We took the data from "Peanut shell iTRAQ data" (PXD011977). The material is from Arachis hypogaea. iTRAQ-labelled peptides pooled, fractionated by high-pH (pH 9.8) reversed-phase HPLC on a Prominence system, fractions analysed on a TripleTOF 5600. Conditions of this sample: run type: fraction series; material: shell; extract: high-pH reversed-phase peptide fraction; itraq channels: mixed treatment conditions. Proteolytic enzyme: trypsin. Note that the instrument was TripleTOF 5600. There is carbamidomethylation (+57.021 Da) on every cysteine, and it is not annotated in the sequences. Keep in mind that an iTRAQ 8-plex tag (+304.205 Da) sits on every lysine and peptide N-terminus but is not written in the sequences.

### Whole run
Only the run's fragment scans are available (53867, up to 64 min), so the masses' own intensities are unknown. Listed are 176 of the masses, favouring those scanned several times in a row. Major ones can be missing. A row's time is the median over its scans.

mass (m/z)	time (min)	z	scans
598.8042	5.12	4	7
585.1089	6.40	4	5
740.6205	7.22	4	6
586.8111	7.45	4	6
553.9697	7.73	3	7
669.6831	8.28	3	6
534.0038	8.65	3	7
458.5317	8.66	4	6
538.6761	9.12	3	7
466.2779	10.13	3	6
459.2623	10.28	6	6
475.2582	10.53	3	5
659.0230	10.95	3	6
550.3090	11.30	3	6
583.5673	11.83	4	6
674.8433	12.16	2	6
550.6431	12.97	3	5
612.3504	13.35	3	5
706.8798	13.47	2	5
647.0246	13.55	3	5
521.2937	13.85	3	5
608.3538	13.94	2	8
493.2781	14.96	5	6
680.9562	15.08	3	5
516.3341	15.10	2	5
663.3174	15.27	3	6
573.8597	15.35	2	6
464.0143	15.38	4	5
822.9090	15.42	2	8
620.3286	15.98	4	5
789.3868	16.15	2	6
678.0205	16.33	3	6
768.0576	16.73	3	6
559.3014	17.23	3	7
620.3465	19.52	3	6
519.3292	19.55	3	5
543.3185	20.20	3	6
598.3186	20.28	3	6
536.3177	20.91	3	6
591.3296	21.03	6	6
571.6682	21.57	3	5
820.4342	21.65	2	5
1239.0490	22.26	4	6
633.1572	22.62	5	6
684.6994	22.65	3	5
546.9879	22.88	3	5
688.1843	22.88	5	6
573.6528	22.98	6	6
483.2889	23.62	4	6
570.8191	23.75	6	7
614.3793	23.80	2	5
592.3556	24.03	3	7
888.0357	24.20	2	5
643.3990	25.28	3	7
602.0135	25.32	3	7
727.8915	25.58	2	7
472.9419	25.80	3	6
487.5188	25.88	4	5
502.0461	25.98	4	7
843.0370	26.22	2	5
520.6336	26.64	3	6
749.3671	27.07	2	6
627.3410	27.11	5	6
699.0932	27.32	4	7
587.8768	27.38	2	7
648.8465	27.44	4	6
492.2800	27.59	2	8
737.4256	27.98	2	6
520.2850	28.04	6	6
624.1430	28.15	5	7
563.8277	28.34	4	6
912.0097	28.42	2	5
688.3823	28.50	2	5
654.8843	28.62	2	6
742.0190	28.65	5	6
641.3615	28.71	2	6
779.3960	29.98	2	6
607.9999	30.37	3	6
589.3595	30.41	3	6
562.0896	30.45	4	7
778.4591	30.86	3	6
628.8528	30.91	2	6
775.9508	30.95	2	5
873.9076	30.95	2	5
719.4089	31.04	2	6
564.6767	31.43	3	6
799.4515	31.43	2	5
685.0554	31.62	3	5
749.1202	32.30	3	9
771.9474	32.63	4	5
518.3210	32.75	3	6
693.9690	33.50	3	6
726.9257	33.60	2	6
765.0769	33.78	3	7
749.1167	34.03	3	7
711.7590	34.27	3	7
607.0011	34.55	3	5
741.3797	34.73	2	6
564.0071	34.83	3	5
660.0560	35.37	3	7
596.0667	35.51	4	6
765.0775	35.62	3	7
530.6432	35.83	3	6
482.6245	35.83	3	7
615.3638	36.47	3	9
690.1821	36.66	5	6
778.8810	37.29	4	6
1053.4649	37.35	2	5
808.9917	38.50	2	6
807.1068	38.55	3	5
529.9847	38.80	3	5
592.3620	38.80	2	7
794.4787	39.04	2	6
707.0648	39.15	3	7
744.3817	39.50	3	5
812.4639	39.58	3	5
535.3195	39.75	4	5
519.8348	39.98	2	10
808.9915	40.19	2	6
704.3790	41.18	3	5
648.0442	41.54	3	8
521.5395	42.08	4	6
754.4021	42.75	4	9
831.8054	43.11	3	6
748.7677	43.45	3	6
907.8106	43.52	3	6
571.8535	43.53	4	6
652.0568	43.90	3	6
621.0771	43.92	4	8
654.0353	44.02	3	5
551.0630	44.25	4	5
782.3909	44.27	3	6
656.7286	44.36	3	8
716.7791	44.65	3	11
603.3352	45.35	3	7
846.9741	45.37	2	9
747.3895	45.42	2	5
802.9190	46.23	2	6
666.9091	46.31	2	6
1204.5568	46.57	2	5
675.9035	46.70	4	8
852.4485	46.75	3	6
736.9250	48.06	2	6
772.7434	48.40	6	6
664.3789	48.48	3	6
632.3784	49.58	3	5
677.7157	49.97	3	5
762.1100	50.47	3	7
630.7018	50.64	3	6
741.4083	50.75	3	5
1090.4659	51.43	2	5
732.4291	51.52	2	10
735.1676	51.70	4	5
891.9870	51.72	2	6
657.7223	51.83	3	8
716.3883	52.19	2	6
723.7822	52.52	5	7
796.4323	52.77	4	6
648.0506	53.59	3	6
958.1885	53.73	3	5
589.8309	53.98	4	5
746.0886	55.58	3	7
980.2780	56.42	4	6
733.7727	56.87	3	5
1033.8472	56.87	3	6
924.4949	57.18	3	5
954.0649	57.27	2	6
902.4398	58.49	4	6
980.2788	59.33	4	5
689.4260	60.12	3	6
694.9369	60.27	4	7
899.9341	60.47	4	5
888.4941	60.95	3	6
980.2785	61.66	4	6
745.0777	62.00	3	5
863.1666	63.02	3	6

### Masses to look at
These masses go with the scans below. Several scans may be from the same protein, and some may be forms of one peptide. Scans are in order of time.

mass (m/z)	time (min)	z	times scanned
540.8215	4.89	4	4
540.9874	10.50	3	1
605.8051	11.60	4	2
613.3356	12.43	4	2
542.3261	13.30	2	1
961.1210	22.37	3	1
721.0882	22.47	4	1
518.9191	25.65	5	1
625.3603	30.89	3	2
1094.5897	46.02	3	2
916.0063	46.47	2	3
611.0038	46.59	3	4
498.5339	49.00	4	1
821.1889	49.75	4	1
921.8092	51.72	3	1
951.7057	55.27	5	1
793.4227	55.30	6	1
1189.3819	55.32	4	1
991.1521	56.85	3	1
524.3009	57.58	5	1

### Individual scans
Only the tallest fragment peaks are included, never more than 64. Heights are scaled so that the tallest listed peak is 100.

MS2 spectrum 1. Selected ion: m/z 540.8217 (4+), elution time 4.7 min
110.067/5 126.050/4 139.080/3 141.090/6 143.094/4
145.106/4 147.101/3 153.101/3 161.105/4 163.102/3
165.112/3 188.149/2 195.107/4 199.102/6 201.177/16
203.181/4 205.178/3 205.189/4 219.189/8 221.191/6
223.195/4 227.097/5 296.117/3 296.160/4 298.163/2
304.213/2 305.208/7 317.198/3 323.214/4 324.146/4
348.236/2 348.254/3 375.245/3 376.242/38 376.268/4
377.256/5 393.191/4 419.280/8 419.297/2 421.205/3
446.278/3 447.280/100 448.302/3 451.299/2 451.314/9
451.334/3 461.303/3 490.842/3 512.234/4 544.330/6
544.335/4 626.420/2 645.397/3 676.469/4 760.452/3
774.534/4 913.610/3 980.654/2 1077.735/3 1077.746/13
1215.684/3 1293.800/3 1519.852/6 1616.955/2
Candidate: AAPPPESEPPKK, 95%
Protein: MBD domain-containing protein (Ahy_B01g055378, A0A445AW10)
Interpreted peaks: a1 = 348.254, a2 = 419.297, int. PPPE = 421.205, b2 = 447.280, y1 = 451.314, y3^2 = 490.842, b3 = 544.335, y8^2 = 760.452, y3 = 980.654, y4 = 1077.735, y6 = 1293.800, y9 = 1616.955

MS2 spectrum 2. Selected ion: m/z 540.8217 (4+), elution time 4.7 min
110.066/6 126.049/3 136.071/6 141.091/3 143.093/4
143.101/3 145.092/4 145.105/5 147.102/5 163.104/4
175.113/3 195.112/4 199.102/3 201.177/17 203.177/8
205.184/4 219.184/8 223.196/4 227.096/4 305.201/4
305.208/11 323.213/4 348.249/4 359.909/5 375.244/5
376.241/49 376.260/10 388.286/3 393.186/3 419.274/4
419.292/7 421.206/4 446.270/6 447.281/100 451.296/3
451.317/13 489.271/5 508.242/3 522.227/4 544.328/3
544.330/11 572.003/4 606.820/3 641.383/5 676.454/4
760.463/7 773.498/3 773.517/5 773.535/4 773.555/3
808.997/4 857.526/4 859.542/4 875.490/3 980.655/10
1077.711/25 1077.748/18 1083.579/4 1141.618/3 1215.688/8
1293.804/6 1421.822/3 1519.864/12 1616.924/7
Same precursor as scan 1 and at about the same time. Recurring here: that scan's b2, b3, y1, y3, y4, y6, y8^2 and y9.
Candidate: AAPPPESEPPKK, 98%
Protein: MBD domain-containing protein (Ahy_B01g055378, A0A445AW10)
Interpreted peaks: int. PP = 195.112, cleaved tag = 305.208, a1 = 348.249, y4^3 = 359.909, b1 = 376.241, a2 = 419.292, int. PPPE = 421.206, b2 = 447.281, y1 = 451.317, b3 = 544.330, y10^3 = 572.003, b4 = 641.383, y8^2 = 760.463, y3 = 980.655, y4 = 1077.711, b8 = 1083.579, y6 = 1293.804, y8 = 1519.864, y9 = 1616.924

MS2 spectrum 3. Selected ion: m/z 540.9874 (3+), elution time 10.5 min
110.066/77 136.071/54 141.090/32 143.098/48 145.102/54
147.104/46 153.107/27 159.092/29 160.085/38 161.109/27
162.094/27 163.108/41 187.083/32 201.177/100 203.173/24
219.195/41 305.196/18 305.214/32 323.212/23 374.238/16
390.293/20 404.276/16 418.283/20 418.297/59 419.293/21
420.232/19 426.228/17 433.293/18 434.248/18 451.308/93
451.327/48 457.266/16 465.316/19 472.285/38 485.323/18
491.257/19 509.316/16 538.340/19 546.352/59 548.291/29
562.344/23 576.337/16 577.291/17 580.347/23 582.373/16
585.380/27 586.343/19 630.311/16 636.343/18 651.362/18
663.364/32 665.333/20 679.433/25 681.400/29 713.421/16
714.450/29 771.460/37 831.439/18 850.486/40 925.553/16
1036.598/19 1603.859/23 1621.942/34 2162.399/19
Candidate: IQPQHQLPLSR, 99%
Protein: ALOG domain-containing protein (Ahy_A07g037250, A0A445CI76)
Interpreted peaks: a1 = 390.293, b1 = 418.297, y4 = 472.285, b2 = 546.352, y5 = 585.380, y6 = 713.421, b4 = 771.460, y7 = 850.486, b6 = 1036.598

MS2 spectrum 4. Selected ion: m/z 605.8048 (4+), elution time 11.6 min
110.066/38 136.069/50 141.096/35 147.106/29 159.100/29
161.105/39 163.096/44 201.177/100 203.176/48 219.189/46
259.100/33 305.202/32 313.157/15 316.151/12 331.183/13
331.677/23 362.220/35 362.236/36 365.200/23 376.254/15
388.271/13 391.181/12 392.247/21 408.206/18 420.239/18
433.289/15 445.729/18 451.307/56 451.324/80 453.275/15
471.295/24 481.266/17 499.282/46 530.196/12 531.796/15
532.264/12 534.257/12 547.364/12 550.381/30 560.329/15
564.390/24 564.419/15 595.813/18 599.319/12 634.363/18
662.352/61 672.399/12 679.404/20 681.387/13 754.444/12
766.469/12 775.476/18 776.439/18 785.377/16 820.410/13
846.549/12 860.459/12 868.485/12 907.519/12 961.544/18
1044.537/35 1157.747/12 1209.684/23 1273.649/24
Candidate: unidentified

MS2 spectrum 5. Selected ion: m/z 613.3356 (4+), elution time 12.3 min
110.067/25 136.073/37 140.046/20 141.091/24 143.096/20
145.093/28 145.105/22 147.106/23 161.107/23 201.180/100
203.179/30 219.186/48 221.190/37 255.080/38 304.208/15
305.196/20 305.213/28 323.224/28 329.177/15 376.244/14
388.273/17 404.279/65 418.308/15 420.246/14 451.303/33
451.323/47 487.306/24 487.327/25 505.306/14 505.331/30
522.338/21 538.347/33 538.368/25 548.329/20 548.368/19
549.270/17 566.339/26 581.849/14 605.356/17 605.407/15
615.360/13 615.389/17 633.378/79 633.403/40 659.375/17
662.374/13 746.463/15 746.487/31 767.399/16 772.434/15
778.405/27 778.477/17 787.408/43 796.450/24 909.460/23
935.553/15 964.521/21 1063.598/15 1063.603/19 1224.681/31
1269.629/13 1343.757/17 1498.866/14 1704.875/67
Candidate: VTQIMN[Deamidated]DKDEESK, 95%
Protein: Elongation factor Tu (Ahy_B03g068713, A0A445AB33)
Interpreted peaks: cleaved tag = 305.213, b1 = 404.279, y1 = 451.323, b2-H2O = 487.327, b2 = 505.331, y2 = 538.347, b3 = 633.378, b4 = 746.463, y8-H2O^2 = 778.405, y8^2 = 787.408, y4 = 796.450, y10^2 = 909.460, y6 = 1343.757, y9 = 1704.875

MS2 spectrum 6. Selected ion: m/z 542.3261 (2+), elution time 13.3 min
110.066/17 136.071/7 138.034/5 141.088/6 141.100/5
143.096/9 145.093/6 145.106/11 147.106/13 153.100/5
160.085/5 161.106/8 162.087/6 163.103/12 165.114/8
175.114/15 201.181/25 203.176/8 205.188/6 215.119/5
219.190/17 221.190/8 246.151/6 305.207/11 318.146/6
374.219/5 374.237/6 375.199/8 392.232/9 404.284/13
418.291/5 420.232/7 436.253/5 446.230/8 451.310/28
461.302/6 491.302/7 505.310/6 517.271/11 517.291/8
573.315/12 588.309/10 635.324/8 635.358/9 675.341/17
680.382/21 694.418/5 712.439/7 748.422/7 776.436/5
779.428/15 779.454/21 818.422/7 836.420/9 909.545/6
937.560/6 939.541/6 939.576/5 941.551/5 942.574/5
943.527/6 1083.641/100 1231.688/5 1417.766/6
Candidate: VSFTVAR, 85%
Protein: 60S ribosomal protein (Ahy_B09g099332, A0A444XTM3)
Interpreted peaks: y2 = 246.151, b1 = 404.284, y6 = 680.382, b6 = 909.545, precursor = 1083.641

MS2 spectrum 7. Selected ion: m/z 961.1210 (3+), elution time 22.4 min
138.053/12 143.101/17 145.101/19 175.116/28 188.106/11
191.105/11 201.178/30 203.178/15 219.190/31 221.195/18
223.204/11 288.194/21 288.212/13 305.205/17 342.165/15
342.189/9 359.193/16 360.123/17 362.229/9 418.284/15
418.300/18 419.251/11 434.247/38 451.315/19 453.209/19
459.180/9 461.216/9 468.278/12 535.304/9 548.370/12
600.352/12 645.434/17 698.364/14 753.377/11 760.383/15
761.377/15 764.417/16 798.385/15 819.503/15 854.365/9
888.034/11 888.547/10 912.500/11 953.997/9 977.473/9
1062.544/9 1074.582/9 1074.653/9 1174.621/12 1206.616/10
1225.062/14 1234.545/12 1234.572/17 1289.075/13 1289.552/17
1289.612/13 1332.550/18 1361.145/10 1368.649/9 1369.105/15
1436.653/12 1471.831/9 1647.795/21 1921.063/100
Candidate: ETYTLFDRDSDEESECQLPSR, 90%
Protein: Bulb-type lectin domain-containing protein (Ahy_B08g092334, A0A444Y3V7)
Interpreted peaks: y1 = 175.116, b1 = 434.247, b2 = 535.304, y5 = 600.352, b3 = 698.364, y6 = 760.383, y14^2 = 854.365, b5 = 912.500, y10 = 1234.545, y11-NH3 = 1332.550, b11 = 1647.795

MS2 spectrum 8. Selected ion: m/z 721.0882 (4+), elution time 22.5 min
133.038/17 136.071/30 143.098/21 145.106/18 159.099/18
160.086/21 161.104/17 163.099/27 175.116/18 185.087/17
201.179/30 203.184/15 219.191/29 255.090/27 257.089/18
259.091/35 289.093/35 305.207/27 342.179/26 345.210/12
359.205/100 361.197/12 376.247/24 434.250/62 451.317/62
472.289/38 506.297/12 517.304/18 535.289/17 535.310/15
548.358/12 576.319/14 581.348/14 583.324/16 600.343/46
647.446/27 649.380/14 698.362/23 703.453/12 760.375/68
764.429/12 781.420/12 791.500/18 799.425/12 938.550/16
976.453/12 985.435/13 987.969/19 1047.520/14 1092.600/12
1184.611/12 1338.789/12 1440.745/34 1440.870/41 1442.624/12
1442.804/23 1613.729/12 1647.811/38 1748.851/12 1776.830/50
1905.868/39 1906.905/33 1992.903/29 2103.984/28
The same neutral mass as scan 7, in a different charge state and at about the same time. The peaks in common include that scan's b1, b2, b3, b11, y1, y5 and y6.
Candidate: ETYTLFDRDSDEESECQLPSR, 99%
Protein: Bulb-type lectin domain-containing protein (Ahy_B08g092334, A0A444Y3V7)
Interpreted peaks: y1 = 175.116, y3-NH3 = 342.179, y3 = 359.205, b1 = 434.250, y4 = 472.289, b2 = 535.310, y5-NH3 = 583.324, y5 = 600.343, b3 = 698.362, y6 = 760.375, b4 = 799.425, y8 = 976.453, b11 = 1647.811, b12 = 1776.830, b13 = 1905.868, b14 = 1992.903

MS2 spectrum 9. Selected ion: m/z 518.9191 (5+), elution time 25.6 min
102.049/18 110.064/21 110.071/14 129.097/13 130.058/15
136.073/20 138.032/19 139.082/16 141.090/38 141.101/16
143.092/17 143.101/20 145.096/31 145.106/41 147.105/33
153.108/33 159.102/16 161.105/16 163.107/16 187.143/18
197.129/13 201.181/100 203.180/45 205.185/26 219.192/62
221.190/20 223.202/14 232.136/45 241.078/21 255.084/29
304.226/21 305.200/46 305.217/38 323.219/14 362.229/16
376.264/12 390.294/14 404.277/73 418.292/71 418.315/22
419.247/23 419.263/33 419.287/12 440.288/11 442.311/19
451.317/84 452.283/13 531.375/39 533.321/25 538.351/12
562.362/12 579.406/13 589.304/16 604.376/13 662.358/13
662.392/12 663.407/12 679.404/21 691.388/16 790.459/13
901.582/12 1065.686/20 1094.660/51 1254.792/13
Candidate: VEEKIEEEIKK, 99%
Protein: MBD domain-containing protein (Ahy_B01g055378, A0A445AW10)
Interpreted peaks: b1 = 404.277, y2^2 = 442.311, y1 = 451.317, b2 = 533.321, b5^2 = 604.376, b3 = 662.358, b4 = 1094.660, y5 = 1254.792

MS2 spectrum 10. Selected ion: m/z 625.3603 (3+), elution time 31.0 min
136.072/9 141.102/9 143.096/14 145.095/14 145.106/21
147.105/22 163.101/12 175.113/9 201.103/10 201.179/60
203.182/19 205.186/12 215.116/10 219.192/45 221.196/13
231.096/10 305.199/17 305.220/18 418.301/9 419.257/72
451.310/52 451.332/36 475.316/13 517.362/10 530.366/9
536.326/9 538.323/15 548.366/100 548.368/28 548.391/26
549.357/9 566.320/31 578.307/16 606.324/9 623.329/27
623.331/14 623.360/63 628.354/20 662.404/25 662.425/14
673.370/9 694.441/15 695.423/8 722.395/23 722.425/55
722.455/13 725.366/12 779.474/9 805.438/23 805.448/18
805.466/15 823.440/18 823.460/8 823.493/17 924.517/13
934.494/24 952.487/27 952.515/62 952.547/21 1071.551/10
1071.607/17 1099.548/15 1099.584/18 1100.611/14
Candidate: NFGVTEFINPK, 99%
Protein: S-(hydroxymethyl)glutathione dehydrogenase (Ahy_A06g027814, A0A445CPZ0)
Interpreted peaks: b1 = 419.257, y1 = 451.310, a2 = 538.323, y2 = 548.368, b2 = 566.320, b3-NH3 = 606.324, y3 = 662.404, b4 = 722.425, b5-H2O = 805.448, b5 = 823.460, b6-H2O = 934.494, b6 = 952.515, b7 = 1099.584

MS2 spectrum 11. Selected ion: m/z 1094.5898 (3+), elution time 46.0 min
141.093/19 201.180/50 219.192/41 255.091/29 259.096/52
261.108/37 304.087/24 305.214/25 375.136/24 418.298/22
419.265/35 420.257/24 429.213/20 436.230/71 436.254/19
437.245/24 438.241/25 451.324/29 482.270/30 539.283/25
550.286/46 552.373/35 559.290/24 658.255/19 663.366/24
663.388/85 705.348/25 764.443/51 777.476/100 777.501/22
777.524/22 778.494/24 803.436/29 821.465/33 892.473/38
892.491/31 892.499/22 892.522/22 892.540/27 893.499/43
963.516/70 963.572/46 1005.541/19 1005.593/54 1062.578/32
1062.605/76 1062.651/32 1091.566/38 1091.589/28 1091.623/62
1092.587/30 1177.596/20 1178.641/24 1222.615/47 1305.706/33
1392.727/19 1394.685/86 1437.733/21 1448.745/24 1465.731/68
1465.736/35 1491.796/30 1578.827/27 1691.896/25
Candidate: NMITGAAQMDGAILVVSGADGPMPQTK, 99%
Protein: Elongation factor Tu (Ahy_B03g068713, A0A445AB33)
Interpreted peaks: cleaved tag = 305.214, int. QMD = 375.136, b1 = 419.265, y1 = 451.324, y2 = 552.373, b3 = 663.388, b4 = 764.443, y4 = 777.476, b5-H2O = 803.436, b5 = 821.465, b6 = 892.491, b7 = 963.516, y6 = 1005.593, y7 = 1062.605, b8 = 1091.589, b8 M+1 = 1092.587, b9 = 1222.615, y10 = 1305.706, y11 = 1392.727, b11 = 1394.685, a12 = 1437.733, b12 = 1465.731, y12 = 1491.796, b13 = 1578.827, b14 = 1691.896

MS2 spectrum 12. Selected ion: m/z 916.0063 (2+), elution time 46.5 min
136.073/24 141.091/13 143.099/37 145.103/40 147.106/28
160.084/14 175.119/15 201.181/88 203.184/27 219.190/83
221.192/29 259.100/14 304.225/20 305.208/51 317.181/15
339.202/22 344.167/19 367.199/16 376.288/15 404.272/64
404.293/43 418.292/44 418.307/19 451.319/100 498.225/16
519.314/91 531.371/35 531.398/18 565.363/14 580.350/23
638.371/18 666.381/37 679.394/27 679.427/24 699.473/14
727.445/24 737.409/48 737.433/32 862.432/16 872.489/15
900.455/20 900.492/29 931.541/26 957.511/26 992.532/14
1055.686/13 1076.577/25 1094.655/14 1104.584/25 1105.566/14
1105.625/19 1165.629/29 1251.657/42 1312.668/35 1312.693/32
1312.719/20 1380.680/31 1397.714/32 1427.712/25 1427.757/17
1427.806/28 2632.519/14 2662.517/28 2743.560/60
Candidate: VDFAYGFFEK, 99%
Protein: 60S ribosomal protein (Ahy_B09g099332, A0A444XTM3)
Interpreted peaks: Y immonium = 136.073, a1 = 376.288, y1 = 451.319, b2 = 519.314, y2 = 580.350, a3 = 638.371, b3 = 666.381, y3 = 727.445, b4 = 737.409, a5 = 872.489, b5 = 900.492, y5 = 931.541, b6 = 957.511, y6-H2O = 1076.577, b7 = 1104.584, y7 = 1165.629, b8 = 1251.657, y8 = 1312.693, b9 = 1380.680, y9 = 1427.712

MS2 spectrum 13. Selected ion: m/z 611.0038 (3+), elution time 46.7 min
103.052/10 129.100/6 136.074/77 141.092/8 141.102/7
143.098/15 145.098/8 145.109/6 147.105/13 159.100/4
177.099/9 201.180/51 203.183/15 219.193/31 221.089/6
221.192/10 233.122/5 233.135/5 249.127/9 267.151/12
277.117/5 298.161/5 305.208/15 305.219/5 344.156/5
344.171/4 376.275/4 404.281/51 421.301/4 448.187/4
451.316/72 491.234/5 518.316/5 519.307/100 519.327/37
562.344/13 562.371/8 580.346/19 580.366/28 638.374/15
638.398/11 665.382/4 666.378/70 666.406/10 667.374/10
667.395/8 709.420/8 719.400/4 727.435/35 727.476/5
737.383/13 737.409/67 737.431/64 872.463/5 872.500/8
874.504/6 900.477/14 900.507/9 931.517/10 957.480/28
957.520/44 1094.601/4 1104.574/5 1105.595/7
Same neutral mass as scan 12, in a different charge state and at about the same time. The peaks in common include that scan's b2, b3, b4, b5, b7, y1 and y3.
Candidate: VDFAYGFFEK, 99%
Protein: 60S ribosomal protein (Ahy_B09g099332, A0A444XTM3)
Interpreted peaks: Y immonium = 136.074, int. FE = 277.117, b1 = 404.281, y1 = 451.316, b2 = 519.307, y2-H2O = 562.344, y2 = 580.366, a3 = 638.374, b3 = 666.378, y3-H2O = 709.420, b4-H2O = 719.400, y3 = 727.435, b4 = 737.409, y4 = 874.504, b5 = 900.477, y5 = 931.517, b6 = 957.480, y6 = 1094.601, b7 = 1104.574

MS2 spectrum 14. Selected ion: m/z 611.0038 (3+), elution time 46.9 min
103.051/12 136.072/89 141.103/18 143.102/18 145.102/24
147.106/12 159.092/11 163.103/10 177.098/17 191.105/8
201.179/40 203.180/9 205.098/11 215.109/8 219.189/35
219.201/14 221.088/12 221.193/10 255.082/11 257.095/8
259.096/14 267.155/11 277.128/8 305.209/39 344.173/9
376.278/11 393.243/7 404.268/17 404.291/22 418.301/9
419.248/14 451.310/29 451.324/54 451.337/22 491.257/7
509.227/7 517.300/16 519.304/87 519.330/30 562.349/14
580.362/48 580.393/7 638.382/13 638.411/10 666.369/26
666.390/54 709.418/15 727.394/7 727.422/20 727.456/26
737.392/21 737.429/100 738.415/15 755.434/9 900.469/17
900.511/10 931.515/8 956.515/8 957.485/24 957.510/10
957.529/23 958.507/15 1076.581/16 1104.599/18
Same precursor as scan 13 and at about the same time. The peaks in common include scan 13's b2, b3, b5, y1, y2, y3 and y5.
Candidate: VDFAYGFFEK, 99%
Protein: 60S ribosomal protein (Ahy_B09g099332, A0A444XTM3)
Interpreted peaks: Y immonium = 136.072, cleaved tag = 305.209, a1 = 376.278, y1 = 451.324, b2 = 519.304, y2-H2O = 562.349, y2 = 580.362, a3 = 638.382, b3 = 666.369, y3-H2O = 709.418, y3 = 727.422, b5 = 900.469, y5 = 931.515, b6 = 957.510, y6-H2O = 1076.581

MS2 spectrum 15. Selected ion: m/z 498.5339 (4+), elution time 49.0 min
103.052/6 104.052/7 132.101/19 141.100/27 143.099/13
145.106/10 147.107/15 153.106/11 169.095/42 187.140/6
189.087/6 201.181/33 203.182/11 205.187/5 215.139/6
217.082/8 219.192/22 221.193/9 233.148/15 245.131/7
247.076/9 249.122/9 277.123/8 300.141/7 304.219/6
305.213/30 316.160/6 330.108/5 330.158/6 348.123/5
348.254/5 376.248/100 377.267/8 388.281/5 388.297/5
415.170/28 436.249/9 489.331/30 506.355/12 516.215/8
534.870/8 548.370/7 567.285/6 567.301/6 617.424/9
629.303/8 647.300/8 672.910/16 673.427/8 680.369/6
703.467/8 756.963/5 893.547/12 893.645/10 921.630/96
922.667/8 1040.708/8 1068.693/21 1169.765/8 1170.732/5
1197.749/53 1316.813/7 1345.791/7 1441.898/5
Candidate: AIKFEFPAMDTL, 99%
Protein: Ribulose bisphosphate carboxylase large chain (rbcL, A0A191UJ50)
Interpreted peaks: M immonium = 104.052, y1 = 132.101, int. PA-CO = 141.100, int. PA = 169.095, int. DT-CO = 189.087, y2-H2O = 215.139, int. DT = 217.082, y2 = 233.148, cleaved tag = 305.213, int. MDT-H2O = 330.108, int. MDT = 348.123, a1 = 348.254, b1 = 376.248, b2 = 489.331, y6-H2O = 629.303, y6 = 647.300, b6^2 = 672.910, b8^2 = 756.963, a3 = 893.645, b3 = 921.630, a4 = 1040.708, b4 = 1068.693, b5 = 1197.749

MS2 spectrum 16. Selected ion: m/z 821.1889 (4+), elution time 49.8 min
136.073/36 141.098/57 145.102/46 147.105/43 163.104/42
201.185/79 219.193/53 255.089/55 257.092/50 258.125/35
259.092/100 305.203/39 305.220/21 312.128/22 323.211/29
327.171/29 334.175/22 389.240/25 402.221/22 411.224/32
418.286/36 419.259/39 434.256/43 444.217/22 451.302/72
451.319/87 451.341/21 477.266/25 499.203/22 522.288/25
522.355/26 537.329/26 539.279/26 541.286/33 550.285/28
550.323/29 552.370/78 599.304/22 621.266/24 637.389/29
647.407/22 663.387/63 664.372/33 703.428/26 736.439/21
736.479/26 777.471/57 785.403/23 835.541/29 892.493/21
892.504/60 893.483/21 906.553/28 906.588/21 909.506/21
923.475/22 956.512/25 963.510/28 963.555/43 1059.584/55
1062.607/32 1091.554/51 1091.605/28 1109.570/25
The same neutral mass as scan 11, at another charge, but 4 min later. Shared peaks include that scan's b1, b3, b6, b7, y1, y2, y4 and y7.
Candidate: NMITGAAQMDGAILVVSGADGPMPQTK, 90%
Protein: Elongation factor Tu (Ahy_B03g068713, A0A445AB33)
Interpreted peaks: y4^2 = 389.240, b1 = 419.259, y1 = 451.319, b2 = 550.285, y2 = 552.370, b3 = 663.387, y4 = 777.471, b6 = 892.493, b7 = 963.510, y7 = 1062.607

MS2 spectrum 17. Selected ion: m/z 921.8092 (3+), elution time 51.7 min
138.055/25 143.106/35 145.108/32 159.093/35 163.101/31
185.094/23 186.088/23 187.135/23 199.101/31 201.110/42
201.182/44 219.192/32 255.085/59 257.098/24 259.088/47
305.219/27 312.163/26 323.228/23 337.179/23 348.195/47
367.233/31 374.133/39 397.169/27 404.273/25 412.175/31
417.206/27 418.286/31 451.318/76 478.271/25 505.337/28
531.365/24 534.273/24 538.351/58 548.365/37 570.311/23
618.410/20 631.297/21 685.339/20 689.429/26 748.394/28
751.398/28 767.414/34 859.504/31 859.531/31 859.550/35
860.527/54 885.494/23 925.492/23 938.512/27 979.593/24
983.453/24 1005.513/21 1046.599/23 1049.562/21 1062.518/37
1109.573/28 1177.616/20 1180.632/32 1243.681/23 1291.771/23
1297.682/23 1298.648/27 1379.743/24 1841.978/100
Candidate: no confident match

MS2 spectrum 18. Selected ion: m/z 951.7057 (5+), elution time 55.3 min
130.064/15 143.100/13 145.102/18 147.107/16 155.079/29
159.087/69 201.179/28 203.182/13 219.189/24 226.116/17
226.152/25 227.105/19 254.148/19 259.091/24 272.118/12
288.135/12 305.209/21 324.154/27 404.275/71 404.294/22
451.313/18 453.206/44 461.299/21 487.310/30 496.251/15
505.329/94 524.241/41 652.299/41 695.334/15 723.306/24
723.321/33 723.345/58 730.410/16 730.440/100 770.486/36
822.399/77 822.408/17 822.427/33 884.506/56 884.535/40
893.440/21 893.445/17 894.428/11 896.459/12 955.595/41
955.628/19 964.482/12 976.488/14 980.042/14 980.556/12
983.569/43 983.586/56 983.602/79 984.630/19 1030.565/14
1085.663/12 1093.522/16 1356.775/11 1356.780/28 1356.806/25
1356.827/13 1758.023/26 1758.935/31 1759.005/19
Candidate: VTPQPGVPPEEAGAAVAAESSTGTWTTVWTDGLTSLDRYK, 90%
Protein: Ribulose bisphosphate carboxylase large chain (rbcL, A0A191UJ50)
Interpreted peaks: int. PGV = 254.148, int. PPE = 324.154, b1 = 404.275, y1 = 451.313, b2-H2O = 487.310, b2 = 505.329, b4 = 730.440, y3 = 770.486, b6 = 884.506, a7 = 955.595, y14^2 = 980.042, b7 = 983.586, y15^2 = 1030.565, y9 = 1356.780, y12 = 1758.935

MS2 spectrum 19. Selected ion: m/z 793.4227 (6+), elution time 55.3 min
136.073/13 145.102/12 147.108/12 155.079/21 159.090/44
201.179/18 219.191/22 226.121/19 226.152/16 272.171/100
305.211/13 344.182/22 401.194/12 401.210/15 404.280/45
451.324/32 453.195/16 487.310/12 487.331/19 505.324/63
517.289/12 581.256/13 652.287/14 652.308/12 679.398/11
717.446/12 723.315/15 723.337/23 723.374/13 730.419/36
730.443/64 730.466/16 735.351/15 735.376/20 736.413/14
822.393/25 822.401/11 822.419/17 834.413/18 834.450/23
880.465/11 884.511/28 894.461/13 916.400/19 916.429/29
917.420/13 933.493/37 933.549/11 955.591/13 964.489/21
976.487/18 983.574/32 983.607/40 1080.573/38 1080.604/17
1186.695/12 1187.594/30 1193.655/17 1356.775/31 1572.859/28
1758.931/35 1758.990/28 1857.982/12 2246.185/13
Candidate: VTPQPGVPPEEAGAAVAAESSTGTWTTVWTDGLTSLDRYK with an M+1 precursor, 90%
Protein: Ribulose bisphosphate carboxylase large chain (rbcL, A0A191UJ50)
Interpreted peaks: Y immonium = 136.073, W immonium = 159.090, cleaved tag = 305.211, b1 = 404.280, y1 = 451.324, int. PPEE = 453.195, b2-H2O = 487.310, b2 = 505.324, int. PPEEAG = 581.256, b4 = 730.443, y10^2 = 736.413, b6 = 884.511, a7 = 955.591, b7 = 983.574, y7 = 1186.695, y9 = 1356.775, y11 = 1572.859, y12 = 1758.931, y13 = 1857.982, y16 = 2246.185

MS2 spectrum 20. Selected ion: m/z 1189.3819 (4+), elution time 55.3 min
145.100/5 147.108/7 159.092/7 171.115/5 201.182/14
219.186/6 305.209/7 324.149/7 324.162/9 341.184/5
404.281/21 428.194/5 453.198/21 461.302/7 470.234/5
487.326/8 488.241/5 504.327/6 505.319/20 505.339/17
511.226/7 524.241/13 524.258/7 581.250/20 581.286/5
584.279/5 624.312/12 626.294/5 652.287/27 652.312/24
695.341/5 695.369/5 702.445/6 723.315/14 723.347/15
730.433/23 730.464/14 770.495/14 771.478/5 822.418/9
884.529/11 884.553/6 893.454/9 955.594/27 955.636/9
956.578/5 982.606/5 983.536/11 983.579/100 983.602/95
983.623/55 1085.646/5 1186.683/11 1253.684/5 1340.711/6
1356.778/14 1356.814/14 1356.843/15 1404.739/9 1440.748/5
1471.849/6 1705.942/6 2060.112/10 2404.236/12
The same neutral mass as scan 18, in a different charge state and at about the same time. Recurring here: scan 18's b1, b2, b4, b7, y3 and y9.
Candidate: VTPQPGVPPEEAGAAVAAESSTGTWTTVWTDGLTSLDRYK, 90%
Protein: Ribulose bisphosphate carboxylase large chain (rbcL, A0A191UJ50)
Interpreted peaks: W immonium = 159.092, b1 = 404.281, int. PPEE = 453.198, b2-H2O = 487.326, b2 = 505.319, a4 = 702.445, b4 = 730.433, y3 = 770.495, b6 = 884.529, a7 = 955.594, b7 = 983.579, y6 = 1085.646, y7 = 1186.683, y9 = 1356.778, y15 = 2060.112, y18 = 2404.236

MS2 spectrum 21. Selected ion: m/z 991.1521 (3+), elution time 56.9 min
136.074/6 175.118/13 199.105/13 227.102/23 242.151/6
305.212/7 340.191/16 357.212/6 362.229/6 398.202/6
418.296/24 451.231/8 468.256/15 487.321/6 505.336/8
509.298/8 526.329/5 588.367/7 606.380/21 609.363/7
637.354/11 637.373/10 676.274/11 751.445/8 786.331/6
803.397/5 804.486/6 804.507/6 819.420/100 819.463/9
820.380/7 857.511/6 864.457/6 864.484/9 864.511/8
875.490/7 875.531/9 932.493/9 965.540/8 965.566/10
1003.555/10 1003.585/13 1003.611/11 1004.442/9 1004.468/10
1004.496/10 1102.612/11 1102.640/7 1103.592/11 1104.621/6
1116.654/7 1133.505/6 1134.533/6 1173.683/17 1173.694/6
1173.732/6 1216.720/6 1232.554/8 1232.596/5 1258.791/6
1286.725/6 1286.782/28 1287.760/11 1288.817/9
Candidate: GFQLNTPSDFNDVVEAFGYDEFR, 99%
Protein: TauD/TfdA-like domain-containing protein (Ahy_B08g094427, A0A444Y8Y6)
Interpreted peaks: Y immonium = 136.074, y1 = 175.118, cleaved tag = 305.212, b1 = 362.229, y3 = 451.231, b2 = 509.298, a3 = 609.363, b3 = 637.354, y6 = 786.331, b5 = 864.484, b6 = 965.540, y8 = 1004.442, y9 = 1133.505, y10 = 1232.554

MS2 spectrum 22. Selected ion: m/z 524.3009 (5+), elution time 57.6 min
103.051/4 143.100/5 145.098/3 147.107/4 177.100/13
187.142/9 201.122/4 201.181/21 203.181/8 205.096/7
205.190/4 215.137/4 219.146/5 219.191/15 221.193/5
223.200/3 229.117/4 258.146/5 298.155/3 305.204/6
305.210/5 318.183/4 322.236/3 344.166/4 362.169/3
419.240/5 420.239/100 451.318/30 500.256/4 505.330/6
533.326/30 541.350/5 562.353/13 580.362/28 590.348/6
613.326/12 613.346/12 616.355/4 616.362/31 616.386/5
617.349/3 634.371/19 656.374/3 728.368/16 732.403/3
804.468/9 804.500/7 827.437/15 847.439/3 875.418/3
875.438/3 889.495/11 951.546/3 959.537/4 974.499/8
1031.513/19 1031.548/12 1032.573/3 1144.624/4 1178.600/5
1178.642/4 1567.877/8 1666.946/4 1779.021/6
Candidate: DITLGFVDLLRDDFIEK, 99%
Protein: Ribulose bisphosphate carboxylase large chain (rbcL, A0A191UJ50)
Interpreted peaks: int. DL-CO = 201.122, int. GF = 205.096, int. DL = 229.117, int. LGF = 318.183, int. FVD = 362.169, b1 = 420.239, y1 = 451.318, a2 = 505.330, b2 = 533.326, y2-H2O = 562.353, y2 = 580.362, b3-H2O = 616.362, b3 = 634.371, b5 = 804.468, b13^2 = 889.495, b6 = 951.546, y10 = 1567.877, y11 = 1666.946

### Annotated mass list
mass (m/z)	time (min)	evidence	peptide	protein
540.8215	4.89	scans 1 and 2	AAPPPESEPPKK	MBD domain-containing protein (A0A445AW10)
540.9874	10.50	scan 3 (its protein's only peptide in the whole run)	IQPQHQLPLSR	ALOG domain-containing protein (A0A445CI76) (rests on one peptide)
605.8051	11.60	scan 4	no label	-
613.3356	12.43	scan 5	VTQIMN[Deamidated]DKDEESK	Elongation factor Tu (A0A445AB33)
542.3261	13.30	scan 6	VSFTVAR	60S ribosomal protein (A0A444XTM3)
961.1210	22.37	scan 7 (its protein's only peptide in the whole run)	ETYTLFDRDSDEESECQLPSR	Bulb-type lectin domain-containing protein (A0A444Y3V7) (rests on one peptide)
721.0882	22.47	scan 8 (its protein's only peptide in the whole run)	ETYTLFDRDSDEESECQLPSR	Bulb-type lectin domain-containing protein (A0A444Y3V7) (rests on one peptide)
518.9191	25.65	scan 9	VEEKIEEEIKK	MBD domain-containing protein (A0A445AW10)
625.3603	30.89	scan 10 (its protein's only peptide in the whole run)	NFGVTEFINPK	S-(hydroxymethyl)glutathione dehydrogenase (A0A445CPZ0) (rests on one peptide)
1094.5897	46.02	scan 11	NMITGAAQMDGAILVVSGADGPMPQTK	Elongation factor Tu (A0A445AB33)
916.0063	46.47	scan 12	VDFAYGFFEK	60S ribosomal protein (A0A444XTM3)
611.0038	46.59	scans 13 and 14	VDFAYGFFEK	60S ribosomal protein (A0A444XTM3)
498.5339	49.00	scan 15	AIKFEFPAMDTL	rbcL
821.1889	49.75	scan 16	NMITGAAQMDGAILVVSGADGPMPQTK	Elongation factor Tu (A0A445AB33)
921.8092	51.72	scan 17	no label	-
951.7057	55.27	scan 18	VTPQPGVPPEEAGAAVAAESSTGTWTTVWTDGLTSLDRYK	rbcL
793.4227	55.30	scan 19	VTPQPGVPPEEAGAAVAAESSTGTWTTVWTDGLTSLDRYK with an M+1 precursor	rbcL
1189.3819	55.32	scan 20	VTPQPGVPPEEAGAAVAAESSTGTWTTVWTDGLTSLDRYK	rbcL
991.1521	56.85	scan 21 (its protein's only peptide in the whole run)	GFQLNTPSDFNDVVEAFGYDEFR	TauD/TfdA-like domain-containing protein (A0A444Y8Y6) (rests on one peptide)
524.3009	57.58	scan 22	DITLGFVDLLRDDFIEK	rbcL

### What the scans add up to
- Scans 1, 2 and 9: 2 peptides of MBD domain-containing protein (Ahy_B01g055378, A0A445AW10). These scans cover residues 168-179 and 279-289 of its 358 residues.
- Scans 5, 11 and 16: 2 peptides of Elongation factor Tu (Ahy_B03g068713, A0A445AB33). These scans cover residues 171-197 and 432-444 of its 489 residues.
- Scans 6, 12, 13 and 14: 2 peptides of 60S ribosomal protein (Ahy_B09g099332, A0A444XTM3). These scans cover residues 195-204 and 263-269 of its 389 residues.
- Scans 15, 18, 19, 20 and 22: 3 peptides of Ribulose bisphosphate carboxylase large chain (rbcL, A0A191UJ50). These scans cover residues 42-81, 340-356 and 464-475 of its 475 residues.